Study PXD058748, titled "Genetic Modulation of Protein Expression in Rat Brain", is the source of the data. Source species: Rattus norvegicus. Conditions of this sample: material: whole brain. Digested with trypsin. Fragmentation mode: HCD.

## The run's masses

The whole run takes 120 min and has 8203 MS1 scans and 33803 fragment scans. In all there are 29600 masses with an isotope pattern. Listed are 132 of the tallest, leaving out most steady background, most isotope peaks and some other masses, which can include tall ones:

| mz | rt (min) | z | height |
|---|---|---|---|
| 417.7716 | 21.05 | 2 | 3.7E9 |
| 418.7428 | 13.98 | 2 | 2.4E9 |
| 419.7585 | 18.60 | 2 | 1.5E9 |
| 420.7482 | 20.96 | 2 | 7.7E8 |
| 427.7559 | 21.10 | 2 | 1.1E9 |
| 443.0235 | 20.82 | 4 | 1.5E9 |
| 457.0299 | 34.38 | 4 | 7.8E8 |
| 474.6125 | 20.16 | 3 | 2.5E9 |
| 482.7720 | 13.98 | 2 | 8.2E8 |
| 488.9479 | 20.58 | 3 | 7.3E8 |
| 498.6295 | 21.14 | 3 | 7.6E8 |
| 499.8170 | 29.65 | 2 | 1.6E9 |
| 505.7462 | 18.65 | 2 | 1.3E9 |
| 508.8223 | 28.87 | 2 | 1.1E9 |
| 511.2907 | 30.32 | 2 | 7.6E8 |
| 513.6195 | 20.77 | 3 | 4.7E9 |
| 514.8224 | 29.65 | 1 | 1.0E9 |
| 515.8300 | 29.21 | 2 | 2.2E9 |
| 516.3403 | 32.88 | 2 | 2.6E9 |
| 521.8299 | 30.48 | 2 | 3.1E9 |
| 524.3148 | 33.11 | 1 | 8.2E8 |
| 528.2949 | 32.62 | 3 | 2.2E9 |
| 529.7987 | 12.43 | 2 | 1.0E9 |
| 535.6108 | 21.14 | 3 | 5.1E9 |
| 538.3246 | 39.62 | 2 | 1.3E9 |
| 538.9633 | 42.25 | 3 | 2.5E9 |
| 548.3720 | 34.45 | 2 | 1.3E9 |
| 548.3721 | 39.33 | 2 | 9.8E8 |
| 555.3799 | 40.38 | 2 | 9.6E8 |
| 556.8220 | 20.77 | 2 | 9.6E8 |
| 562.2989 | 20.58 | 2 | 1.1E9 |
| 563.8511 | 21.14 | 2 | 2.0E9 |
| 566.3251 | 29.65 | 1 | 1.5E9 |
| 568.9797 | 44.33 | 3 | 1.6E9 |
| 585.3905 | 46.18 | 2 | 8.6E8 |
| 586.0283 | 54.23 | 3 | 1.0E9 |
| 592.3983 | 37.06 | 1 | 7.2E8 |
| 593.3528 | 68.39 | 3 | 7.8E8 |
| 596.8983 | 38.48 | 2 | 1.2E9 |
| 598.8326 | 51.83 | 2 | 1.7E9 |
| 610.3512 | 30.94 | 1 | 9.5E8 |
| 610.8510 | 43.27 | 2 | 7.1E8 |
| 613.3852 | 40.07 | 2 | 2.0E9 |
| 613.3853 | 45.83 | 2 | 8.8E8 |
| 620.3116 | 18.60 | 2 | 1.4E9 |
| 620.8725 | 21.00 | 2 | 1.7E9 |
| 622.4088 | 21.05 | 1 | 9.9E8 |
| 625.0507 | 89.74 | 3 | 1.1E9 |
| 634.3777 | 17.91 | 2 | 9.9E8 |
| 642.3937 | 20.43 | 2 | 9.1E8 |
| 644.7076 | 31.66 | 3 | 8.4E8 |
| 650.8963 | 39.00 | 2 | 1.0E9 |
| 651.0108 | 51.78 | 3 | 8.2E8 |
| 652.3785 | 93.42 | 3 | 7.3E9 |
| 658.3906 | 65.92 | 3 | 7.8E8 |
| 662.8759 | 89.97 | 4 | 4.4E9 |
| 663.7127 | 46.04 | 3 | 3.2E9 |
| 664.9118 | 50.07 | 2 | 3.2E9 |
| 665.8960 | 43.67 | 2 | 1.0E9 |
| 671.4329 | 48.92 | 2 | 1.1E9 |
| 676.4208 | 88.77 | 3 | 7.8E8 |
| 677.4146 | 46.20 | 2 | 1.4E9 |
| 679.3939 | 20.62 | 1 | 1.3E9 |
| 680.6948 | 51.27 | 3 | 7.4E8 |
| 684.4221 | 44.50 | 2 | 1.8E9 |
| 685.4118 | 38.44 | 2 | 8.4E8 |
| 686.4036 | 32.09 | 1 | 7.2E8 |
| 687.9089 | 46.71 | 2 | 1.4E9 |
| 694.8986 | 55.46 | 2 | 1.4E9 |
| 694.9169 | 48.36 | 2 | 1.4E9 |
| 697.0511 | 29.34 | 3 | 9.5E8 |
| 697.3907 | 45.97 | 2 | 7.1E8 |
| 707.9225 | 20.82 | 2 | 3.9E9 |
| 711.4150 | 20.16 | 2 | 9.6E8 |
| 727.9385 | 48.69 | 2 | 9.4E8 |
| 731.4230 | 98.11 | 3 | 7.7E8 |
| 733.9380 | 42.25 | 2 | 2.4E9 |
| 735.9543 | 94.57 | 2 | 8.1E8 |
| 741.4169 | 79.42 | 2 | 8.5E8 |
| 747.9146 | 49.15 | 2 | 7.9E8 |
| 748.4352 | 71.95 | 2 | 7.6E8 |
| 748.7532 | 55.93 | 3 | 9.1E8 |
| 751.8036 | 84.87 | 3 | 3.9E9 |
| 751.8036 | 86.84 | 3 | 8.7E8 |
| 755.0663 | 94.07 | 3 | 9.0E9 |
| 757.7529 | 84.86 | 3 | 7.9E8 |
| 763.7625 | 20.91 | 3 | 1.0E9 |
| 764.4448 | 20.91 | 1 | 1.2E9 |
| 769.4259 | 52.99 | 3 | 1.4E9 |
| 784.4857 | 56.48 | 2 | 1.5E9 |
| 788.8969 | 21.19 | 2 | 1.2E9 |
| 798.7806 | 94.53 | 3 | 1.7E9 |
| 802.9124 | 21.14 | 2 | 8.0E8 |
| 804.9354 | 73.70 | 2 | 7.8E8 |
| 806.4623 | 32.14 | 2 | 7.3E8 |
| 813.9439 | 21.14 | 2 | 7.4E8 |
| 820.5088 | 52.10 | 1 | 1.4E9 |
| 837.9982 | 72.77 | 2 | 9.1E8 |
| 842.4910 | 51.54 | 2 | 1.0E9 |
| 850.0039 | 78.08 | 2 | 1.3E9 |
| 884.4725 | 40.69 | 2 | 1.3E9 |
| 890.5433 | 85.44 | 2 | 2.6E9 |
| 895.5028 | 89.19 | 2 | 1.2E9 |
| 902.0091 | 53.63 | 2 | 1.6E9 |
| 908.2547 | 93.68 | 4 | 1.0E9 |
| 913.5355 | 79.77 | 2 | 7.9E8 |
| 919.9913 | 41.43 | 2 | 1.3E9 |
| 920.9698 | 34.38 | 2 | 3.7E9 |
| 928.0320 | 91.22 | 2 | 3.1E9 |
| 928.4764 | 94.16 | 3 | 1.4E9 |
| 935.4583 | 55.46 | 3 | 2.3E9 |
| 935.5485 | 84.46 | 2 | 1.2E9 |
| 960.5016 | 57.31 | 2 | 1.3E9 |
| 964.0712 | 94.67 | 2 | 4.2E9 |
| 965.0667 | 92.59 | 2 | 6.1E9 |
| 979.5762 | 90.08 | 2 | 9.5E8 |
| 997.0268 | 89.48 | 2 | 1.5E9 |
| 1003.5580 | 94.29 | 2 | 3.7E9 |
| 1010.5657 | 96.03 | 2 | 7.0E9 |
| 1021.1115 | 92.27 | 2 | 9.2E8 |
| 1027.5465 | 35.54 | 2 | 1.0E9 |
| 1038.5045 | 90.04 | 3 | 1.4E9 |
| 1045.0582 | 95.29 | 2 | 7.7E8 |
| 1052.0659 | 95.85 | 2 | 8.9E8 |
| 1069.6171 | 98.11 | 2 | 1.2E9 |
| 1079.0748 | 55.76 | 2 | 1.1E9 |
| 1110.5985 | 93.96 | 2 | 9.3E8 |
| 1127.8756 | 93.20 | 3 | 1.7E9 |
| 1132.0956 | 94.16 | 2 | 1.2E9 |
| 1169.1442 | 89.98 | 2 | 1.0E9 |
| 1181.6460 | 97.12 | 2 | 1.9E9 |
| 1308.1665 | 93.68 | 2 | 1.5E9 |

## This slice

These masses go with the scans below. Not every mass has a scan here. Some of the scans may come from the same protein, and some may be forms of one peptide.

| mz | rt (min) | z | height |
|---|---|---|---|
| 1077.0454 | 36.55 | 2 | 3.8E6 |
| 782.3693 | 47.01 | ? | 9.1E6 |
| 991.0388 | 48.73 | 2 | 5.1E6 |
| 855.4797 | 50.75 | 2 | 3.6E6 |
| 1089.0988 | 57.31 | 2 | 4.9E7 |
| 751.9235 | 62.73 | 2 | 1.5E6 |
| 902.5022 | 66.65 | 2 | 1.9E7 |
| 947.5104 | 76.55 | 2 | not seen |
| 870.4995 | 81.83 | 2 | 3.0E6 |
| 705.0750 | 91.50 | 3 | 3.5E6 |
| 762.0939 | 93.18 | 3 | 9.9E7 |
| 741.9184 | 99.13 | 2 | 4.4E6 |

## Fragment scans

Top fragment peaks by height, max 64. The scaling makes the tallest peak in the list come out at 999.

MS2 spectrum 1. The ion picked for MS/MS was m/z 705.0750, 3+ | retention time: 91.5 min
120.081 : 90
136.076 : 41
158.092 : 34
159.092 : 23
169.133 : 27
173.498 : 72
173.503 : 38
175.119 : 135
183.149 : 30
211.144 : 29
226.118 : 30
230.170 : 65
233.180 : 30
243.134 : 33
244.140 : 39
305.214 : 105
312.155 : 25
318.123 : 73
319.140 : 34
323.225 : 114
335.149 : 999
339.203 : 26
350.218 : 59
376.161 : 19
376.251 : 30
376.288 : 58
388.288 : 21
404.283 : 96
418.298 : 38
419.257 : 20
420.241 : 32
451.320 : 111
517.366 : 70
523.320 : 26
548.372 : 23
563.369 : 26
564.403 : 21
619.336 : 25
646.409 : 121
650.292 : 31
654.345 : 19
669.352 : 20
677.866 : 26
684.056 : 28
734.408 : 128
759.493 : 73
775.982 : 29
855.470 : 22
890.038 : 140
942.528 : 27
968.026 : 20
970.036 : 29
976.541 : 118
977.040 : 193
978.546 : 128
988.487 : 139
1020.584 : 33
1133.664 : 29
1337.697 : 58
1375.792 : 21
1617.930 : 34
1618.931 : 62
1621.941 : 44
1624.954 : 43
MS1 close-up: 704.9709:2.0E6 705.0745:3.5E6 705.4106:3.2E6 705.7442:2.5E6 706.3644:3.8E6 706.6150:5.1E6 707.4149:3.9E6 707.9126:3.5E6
Proposed peptide: (+304.21)-VIELPLRPQLSLDC(+57.02)R (prob. 99%)
Protein: Serine/threonine-protein kinase ULK3 (Ulk3, D3ZHP7)
Fragment ions: 158.092 is y1-NH3, 175.119 is y1, 183.149 is int LP-CO, 211.144 is int LP, 226.118 is int PQ, 243.134 is int IE, 305.214 is cleaved tag, 318.123 is y2-NH3, 335.149 is y2, 339.203 is int PQL, 376.288 is a1, 404.283 is b1, 517.366 is b2, 563.369 is b7++, 646.409 is b3, 650.292 is y5, 654.345 is int PQLSLD, 669.352 is y11-NH3++, 677.866 is y11++, 734.408 is y12++, 759.493 is b4, 775.982 is b11++, 855.470 is y14++, 890.038 is b13++, 988.487 is y8, 1337.697 is y11-NH3

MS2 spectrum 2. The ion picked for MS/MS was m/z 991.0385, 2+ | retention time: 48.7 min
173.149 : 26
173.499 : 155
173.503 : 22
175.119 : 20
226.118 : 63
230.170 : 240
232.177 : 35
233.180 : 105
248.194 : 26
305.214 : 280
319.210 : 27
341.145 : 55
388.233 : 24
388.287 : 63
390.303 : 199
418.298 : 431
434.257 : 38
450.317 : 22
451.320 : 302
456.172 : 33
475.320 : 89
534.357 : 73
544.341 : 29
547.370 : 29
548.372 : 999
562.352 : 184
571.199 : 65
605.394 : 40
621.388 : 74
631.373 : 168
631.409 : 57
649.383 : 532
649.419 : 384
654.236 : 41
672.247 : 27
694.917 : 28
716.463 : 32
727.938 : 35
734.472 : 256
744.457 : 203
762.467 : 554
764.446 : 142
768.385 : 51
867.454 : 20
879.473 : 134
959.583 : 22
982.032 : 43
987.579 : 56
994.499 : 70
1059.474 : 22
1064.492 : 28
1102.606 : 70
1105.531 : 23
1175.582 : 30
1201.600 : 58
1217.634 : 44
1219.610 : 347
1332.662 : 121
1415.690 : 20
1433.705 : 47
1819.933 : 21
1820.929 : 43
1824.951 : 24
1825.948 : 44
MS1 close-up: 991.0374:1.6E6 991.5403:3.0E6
Proposed peptide: (+304.21)-LGSSLPQDDDTPK(+304.21) (prob. 99%)
Protein: Transforming, acidic coiled-coil containing protein 2 (Tacc2, A0A0G2K598)
Fragment ions: 226.118 is int PQ, 305.214 is cleaved tag, 341.145 is int PQD, 390.303 is a1, 418.298 is b1, 451.320 is y1, 456.172 is int PQDD, 475.320 is b2, 534.357 is a3, 544.341 is b3-H2O, 548.372 is y2, 562.352 is b3, 571.199 is int PQDDD, 621.388 is a4, 631.373 is b4-H2O, 631.409 is y3-H2O, 649.383 is b4, 649.419 is y3, 672.247 is int PQDDDT, 734.472 is a5, 744.457 is b5-H2O, 762.467 is b5, 764.446 is y4, 879.473 is y5, 959.583 is a7, 982.032 is precursor-H2O++, 987.579 is b7, 994.499 is y6, 1102.606 is b8, 1105.531 is y7-NH3, 1201.600 is y8-H2O, 1217.634 is b9, 1219.610 is y8, 1332.662 is b10, 1415.690 is b11-H2O, 1433.705 is b11

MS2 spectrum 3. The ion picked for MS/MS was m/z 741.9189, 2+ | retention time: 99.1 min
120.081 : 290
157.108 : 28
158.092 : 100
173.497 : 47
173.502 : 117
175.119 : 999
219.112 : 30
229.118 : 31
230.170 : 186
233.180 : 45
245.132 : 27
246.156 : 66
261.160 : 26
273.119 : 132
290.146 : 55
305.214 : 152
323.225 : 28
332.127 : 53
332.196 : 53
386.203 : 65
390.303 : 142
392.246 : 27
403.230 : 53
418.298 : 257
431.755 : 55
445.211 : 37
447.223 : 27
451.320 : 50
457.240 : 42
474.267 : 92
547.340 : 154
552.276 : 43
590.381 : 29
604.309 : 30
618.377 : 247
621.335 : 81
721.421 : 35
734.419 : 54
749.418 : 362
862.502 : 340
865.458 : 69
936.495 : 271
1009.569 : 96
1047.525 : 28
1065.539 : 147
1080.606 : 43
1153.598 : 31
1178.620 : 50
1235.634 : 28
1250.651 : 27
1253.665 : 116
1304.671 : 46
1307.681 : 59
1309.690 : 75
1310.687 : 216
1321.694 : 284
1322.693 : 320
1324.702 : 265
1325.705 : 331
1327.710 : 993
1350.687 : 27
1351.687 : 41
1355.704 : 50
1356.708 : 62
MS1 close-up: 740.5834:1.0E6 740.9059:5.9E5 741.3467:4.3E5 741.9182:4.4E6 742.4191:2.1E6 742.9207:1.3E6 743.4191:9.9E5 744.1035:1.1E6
Proposed peptide: (+304.21)-LEAMLFALDR (prob. 99%)
Protein: Metabotropic glutamate receptor 4 (Grm4, P31423) (or a close relative)
Fragment ions: 120.081 is F immonium, 157.108 is y1-H2O, 158.092 is y1-NH3, 175.119 is y1, 219.112 is int FA, 229.118 is int LD, 245.132 is int ML, 261.160 is int LF, 273.119 is y2-NH3, 290.146 is y2, 305.214 is cleaved tag, 332.127 is int EAM, 332.196 is int LFA, 386.203 is y3-NH3, 390.303 is a1, 403.230 is y3, 418.298 is b1, 445.211 is int EAML, 447.223 is int FALD, 457.240 is y4-NH3, 474.267 is y4, 547.340 is b2, 590.381 is a3, 604.309 is y5-NH3, 618.377 is b3, 621.335 is y5, 721.421 is a4, 734.419 is y6, 749.418 is b4, 862.502 is b5, 865.458 is y7, 936.495 is y8, 1009.569 is b6, 1047.525 is y9-H2O, 1065.539 is y9, 1080.606 is b7

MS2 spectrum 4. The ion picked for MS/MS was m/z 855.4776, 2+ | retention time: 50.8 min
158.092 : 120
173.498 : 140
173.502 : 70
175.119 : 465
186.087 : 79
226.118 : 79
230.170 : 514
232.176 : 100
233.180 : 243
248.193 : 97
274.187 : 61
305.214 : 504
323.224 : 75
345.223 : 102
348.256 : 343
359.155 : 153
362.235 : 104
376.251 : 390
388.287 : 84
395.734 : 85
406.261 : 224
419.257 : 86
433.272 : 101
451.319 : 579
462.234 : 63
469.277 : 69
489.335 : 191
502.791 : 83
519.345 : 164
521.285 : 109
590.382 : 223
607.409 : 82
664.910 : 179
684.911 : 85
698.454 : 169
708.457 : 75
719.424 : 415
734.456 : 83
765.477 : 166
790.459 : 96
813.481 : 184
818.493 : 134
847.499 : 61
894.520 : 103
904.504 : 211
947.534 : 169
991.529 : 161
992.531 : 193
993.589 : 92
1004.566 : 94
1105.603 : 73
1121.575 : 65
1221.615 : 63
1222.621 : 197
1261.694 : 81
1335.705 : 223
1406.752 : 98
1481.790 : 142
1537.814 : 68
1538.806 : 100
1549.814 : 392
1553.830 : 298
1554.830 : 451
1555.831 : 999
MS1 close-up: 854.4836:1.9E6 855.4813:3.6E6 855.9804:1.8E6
Proposed peptide: (+304.21)-ALTEANVQYAAVR (prob. 99%)
Protein: Tyrosine-protein phosphatase non-receptor type 23 (Ptpn23, O88902)
Fragment ions: 158.092 is y1-NH3, 175.119 is y1, 274.187 is y2, 305.214 is cleaved tag, 345.223 is y3, 348.256 is a1, 376.251 is b1, 462.234 is int VQYA, 489.335 is b2, 590.382 is b3, 719.424 is b4, 790.459 is b5, 904.504 is b6, 991.529 is y9, 992.531 is y9 isotope, 1221.615 is y11

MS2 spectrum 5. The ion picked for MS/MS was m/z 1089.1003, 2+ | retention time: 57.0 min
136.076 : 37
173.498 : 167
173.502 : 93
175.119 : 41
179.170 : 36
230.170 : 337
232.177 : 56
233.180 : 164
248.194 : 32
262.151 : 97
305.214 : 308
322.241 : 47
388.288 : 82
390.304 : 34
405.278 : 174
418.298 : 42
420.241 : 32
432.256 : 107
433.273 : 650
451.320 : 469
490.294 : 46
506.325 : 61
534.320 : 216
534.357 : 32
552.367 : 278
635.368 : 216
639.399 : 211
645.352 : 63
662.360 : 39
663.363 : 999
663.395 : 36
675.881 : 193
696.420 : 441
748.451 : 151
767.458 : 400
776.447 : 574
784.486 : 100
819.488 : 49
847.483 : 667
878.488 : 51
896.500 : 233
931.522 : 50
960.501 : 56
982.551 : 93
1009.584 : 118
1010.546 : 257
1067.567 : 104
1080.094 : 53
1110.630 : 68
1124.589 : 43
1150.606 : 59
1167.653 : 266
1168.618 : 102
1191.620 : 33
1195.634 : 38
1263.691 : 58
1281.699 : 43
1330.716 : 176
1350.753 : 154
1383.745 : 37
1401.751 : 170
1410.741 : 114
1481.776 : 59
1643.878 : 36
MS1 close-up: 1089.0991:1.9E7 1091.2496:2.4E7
Proposed peptide: (+304.21)-QTEIAYGTLEAGSTK(+304.21) (prob. 99%)
Protein: Glutamate receptor 1 (Gria1, P19490)
Fragment ions: 136.076 is Y immonium, 305.214 is cleaved tag, 405.278 is a1, 433.273 is b1, 451.320 is y1, 506.325 is a2, 534.320 is b2, 534.357 is y2-H2O, 552.367 is y2, 635.368 is a3, 639.399 is y3, 645.352 is b3-H2O, 663.363 is b3, 696.420 is y4, 748.451 is a4, 767.458 is y5, 776.447 is b4, 819.488 is a5, 847.483 is b5, 878.488 is y6-H2O, 896.500 is y6, 982.551 is a6, 1009.584 is y7, 1010.546 is b6, 1067.567 is b7, 1080.094 is precursor-H2O++, 1110.630 is y8, 1150.606 is b8-H2O, 1167.653 is y9, 1168.618 is b8, 1263.691 is b9-H2O, 1281.699 is b9, 1330.716 is y10, 1383.745 is y11-H2O, 1401.751 is y11, 1410.741 is b10, 1481.776 is b11, 1643.878 is y13

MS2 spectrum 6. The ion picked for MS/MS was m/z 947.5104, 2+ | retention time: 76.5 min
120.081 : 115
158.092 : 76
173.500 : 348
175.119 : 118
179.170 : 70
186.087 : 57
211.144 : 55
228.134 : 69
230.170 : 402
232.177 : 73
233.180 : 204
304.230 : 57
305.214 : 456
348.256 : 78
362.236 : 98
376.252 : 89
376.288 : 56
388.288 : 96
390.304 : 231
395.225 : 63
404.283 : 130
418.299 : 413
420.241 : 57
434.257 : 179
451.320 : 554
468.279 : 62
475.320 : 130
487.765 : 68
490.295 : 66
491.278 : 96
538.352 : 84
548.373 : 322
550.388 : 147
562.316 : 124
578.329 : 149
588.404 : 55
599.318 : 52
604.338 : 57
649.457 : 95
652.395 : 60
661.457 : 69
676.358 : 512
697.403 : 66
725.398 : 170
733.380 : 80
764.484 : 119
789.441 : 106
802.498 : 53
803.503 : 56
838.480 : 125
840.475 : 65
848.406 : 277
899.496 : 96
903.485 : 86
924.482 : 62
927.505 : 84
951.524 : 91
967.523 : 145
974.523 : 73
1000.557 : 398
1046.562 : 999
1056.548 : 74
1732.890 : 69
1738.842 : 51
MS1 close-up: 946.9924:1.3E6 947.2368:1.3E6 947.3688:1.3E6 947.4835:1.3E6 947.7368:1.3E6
Proposed peptide: (+304.21)-LC(+57.02)FLESTSNSK(+304.21) (prob. 99%)
Protein: Ryanodine receptor 2 (Ryr2, B0LPN4)
Fragment ions: 120.081 is F immonium, 305.214 is cleaved tag, 390.304 is a1, 418.299 is b1, 451.320 is y1, 538.352 is y2, 578.329 is b2, 652.395 is y3, 697.403 is a3, 725.398 is b3, 838.480 is b4, 840.475 is y5, 927.505 is y6, 967.523 is b5, 1056.548 is y7

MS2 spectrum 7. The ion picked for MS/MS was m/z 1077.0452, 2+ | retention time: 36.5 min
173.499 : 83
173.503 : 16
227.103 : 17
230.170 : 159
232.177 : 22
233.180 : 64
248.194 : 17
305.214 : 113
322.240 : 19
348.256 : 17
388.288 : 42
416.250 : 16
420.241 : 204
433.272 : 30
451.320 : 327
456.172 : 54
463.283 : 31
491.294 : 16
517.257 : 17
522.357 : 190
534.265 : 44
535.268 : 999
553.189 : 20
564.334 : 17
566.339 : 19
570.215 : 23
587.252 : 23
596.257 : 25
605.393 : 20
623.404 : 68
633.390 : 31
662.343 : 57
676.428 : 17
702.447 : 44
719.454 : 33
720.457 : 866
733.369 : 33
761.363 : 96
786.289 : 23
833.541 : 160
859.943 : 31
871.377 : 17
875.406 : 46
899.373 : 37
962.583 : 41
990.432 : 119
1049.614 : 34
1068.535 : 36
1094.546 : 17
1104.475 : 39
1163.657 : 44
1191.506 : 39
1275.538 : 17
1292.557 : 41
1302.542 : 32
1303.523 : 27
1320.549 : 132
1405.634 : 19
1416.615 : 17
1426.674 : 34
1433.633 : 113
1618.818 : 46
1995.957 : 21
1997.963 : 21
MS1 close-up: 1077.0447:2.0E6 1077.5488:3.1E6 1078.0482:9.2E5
Proposed peptide: (+304.21)-DDPENDNSELPTAK(+304.21) (prob. 99%)
Protein: Ubiquitin carboxyl-terminal hydrolase 7 (Usp7, Q4VSI4)
Fragment ions: 227.103 is int PE, 305.214 is cleaved tag, 420.241 is b1, 451.320 is y1, 456.172 is int DPEN, 517.257 is b2-H2O, 522.357 is y2, 535.268 is b2, 570.215 is int PENDN, 605.393 is y3-H2O, 623.404 is y3, 702.447 is y4-H2O, 720.457 is y4, 733.369 is a4, 761.363 is b4, 833.541 is y5, 875.406 is b5, 962.583 is y6, 990.432 is b6, 1049.614 is y7, 1068.535 is precursor-NH3++, 1104.475 is b7, 1163.657 is y8, 1191.506 is b8, 1292.557 is a9, 1302.542 is b9-H2O, 1303.523 is b9-NH3, 1320.549 is b9, 1405.634 is a10, 1416.615 is b10-NH3, 1433.633 is b10, 1618.818 is y12

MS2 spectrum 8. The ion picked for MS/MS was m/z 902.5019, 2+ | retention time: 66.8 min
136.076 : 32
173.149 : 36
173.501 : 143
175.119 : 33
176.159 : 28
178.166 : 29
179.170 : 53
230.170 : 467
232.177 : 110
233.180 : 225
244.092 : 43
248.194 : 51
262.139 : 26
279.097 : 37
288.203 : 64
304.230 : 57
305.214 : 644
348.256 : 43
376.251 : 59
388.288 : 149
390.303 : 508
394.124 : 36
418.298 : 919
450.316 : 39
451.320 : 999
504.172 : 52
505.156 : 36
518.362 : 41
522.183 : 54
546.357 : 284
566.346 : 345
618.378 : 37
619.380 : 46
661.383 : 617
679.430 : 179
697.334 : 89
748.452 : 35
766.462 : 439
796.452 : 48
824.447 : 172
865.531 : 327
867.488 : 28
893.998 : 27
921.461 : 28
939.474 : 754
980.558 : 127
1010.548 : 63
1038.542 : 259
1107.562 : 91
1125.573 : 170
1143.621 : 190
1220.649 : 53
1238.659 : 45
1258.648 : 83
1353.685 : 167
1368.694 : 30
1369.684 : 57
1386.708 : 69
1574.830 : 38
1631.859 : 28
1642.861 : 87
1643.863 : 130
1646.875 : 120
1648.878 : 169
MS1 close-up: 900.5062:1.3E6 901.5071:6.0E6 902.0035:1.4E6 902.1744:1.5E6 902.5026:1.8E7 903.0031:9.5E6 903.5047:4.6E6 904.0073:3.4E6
Proposed peptide: (+304.21)-IQDYDVSLDK(+304.21) (prob. 99%)
Protein: Ubiquitin carboxyl-terminal hydrolase 7 (Usp7, Q4VSI4)
Fragment ions: 136.076 is Y immonium, 244.092 is int QD, 279.097 is int DY, 305.214 is cleaved tag, 390.303 is a1, 394.124 is int DYD, 418.298 is b1, 451.320 is y1, 518.362 is a2, 522.183 is int QDYD, 546.357 is b2, 566.346 is y2, 661.383 is b3, 679.430 is y3, 748.452 is y4-H2O, 766.462 is y4, 796.452 is a4, 824.447 is b4, 865.531 is y5, 921.461 is b5-H2O, 939.474 is b5, 980.558 is y6, 1010.548 is a6, 1038.542 is b6, 1107.562 is b7-H2O, 1125.573 is b7, 1143.621 is y7, 1220.649 is b8-H2O, 1238.659 is b8, 1258.648 is y8, 1353.685 is b9, 1368.694 is y9-H2O, 1369.684 is y9-NH3, 1386.708 is y9

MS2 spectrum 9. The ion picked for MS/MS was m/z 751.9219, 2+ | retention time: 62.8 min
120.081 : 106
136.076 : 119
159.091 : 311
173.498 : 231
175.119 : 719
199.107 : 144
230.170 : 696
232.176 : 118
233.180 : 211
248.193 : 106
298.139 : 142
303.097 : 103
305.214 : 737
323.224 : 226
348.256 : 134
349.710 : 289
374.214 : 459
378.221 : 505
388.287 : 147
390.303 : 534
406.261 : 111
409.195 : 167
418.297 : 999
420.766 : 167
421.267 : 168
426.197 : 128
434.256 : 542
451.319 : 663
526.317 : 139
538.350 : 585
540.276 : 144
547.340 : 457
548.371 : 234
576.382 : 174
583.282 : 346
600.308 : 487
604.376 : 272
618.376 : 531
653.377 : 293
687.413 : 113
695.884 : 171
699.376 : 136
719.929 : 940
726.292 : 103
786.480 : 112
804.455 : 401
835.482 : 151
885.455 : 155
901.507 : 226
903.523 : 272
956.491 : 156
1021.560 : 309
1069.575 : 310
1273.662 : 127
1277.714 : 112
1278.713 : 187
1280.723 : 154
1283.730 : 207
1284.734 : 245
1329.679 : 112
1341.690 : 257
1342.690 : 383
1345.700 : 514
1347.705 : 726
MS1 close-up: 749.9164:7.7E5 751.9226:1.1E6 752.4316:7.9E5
Proposed peptide: (+304.21)-ELAWVPEAQR (prob. 90%)
Protein: Zinc finger protein neuro-d4 (Dpf1, P56163)
Fragment ions: 159.091 is W immonium, 175.119 is y1, 298.139 is int PEA, 305.214 is cleaved tag, 374.214 is y3, 406.261 is a1, 426.197 is int PEAQ, 434.256 is b1, 547.340 is b2, 583.282 is y5-NH3, 600.308 is y5, 618.376 is b3, 699.376 is y6, 804.455 is b4, 885.455 is y7, 903.523 is b5, 956.491 is y8, 1069.575 is y9

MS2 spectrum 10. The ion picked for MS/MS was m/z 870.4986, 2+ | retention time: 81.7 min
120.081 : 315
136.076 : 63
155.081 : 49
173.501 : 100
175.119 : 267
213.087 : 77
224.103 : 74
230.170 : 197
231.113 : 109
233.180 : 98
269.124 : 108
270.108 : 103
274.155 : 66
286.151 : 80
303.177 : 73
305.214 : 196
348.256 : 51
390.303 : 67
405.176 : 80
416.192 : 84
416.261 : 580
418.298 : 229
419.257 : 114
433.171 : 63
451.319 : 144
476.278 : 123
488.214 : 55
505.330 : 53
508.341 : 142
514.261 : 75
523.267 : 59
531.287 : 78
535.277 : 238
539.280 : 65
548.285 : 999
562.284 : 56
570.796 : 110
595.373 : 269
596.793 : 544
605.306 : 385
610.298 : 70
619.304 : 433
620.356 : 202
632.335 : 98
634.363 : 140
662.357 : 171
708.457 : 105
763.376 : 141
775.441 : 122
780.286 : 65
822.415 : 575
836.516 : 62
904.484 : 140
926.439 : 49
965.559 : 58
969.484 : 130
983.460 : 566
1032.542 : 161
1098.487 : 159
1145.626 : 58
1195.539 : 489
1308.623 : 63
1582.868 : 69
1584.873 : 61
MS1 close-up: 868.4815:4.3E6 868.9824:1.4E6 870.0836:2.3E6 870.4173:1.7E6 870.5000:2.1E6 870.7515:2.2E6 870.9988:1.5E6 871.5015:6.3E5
Proposed peptide: (+304.21)-NGWLEQISGK(+304.21) (prob. 99%)
Protein: Heterochromatin protein 1-binding protein 3 (Hp1bp3, Q6P747)
Fragment ions: 305.214 is cleaved tag, 419.257 is b1, 451.319 is y1, 476.278 is b2, 508.341 is y2, 595.373 is y3, 634.363 is a3, 662.357 is b3, 708.457 is y4, 775.441 is b4, 836.516 is y5, 904.484 is b5, 965.559 is y6, 1032.542 is b6, 1145.626 is b7

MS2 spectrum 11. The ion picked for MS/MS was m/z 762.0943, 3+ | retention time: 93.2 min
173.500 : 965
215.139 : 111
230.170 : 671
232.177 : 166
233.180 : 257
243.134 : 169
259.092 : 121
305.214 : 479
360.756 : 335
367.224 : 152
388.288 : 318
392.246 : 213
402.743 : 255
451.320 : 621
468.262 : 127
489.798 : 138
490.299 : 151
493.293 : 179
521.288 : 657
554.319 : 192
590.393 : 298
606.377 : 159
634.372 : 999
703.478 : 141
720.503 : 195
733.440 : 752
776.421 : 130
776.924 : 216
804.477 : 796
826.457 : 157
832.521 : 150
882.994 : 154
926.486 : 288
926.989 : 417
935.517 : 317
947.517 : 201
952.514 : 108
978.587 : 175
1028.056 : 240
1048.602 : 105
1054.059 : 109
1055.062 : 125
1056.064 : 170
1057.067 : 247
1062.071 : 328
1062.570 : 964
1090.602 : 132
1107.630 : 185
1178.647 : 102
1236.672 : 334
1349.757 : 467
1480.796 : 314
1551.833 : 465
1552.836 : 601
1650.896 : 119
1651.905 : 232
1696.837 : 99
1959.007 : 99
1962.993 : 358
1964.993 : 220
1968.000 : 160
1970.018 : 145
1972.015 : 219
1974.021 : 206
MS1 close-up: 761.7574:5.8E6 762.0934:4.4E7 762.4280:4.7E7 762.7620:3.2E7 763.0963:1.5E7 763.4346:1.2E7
Proposed peptide: (+304.21)-SELVAMLEEEELRK(+304.21) (prob. 99%)
Protein: ADP-ribosylation factor-like protein 1 (Arl1, P61212)
Fragment ions: 215.139 is int EL-CO, 243.134 is int EL, 259.092 is int EE, 305.214 is cleaved tag, 360.756 is y3++, 392.246 is b1, 451.320 is y1, 489.798 is y5++, 490.299 is y5++ isotope, 493.293 is a2, 521.288 is b2, 554.319 is y6++, 590.393 is y2-NH3, 606.377 is a3, 634.372 is b3, 703.478 is y3-NH3, 720.503 is y3, 733.440 is b4, 776.421 is y10++, 776.924 is y10++ isotope, 804.477 is b5, 832.521 is y4-NH3, 935.517 is b6, 978.587 is y5, 1048.602 is b7, 1090.602 is y6-NH3, 1107.630 is y6, 1236.672 is y7, 1349.757 is y8, 1480.796 is y9, 1551.833 is y10, 1552.836 is y10 isotope, 1650.896 is y11, 1651.905 is y11 isotope

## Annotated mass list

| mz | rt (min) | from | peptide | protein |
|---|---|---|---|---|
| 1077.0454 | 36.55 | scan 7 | (+304.21)-DDPENDNSELPTAK(+304.21) | Usp7 |
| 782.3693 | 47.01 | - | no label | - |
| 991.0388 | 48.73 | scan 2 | (+304.21)-LGSSLPQDDDTPK(+304.21) | Tacc2 |
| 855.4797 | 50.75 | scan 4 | (+304.21)-ALTEANVQYAAVR | Ptpn23 |
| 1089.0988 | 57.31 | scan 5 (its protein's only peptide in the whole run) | (+304.21)-QTEIAYGTLEAGSTK(+304.21) | Gria1 (rests on one peptide) |
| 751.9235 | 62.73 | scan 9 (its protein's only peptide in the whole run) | (+304.21)-ELAWVPEAQR | Dpf1 (rests on one peptide) |
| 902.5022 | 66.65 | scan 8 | (+304.21)-IQDYDVSLDK(+304.21) | Usp7 |
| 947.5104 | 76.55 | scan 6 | (+304.21)-LC(+57.02)FLESTSNSK(+304.21) | Ryr2 |
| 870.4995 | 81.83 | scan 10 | (+304.21)-NGWLEQISGK(+304.21) | Hp1bp3 |
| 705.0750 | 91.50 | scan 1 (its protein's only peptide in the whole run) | (+304.21)-VIELPLRPQLSLDC(+57.02)R | Ulk3 (rests on one peptide) |
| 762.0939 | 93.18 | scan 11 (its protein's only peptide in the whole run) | (+304.21)-SELVAMLEEEELRK(+304.21) | Arl1 (rests on one peptide) |
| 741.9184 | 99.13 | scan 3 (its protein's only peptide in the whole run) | (+304.21)-LEAMLFALDR | Grm4 (or a close relative) (rests on one peptide) |

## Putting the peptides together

- Scans 7 and 8: 2 peptides of Ubiquitin carboxyl-terminal hydrolase 7 (Usp7, Q4VSI4). These scans cover residues 747-756 and 772-785 of its 1103 residues.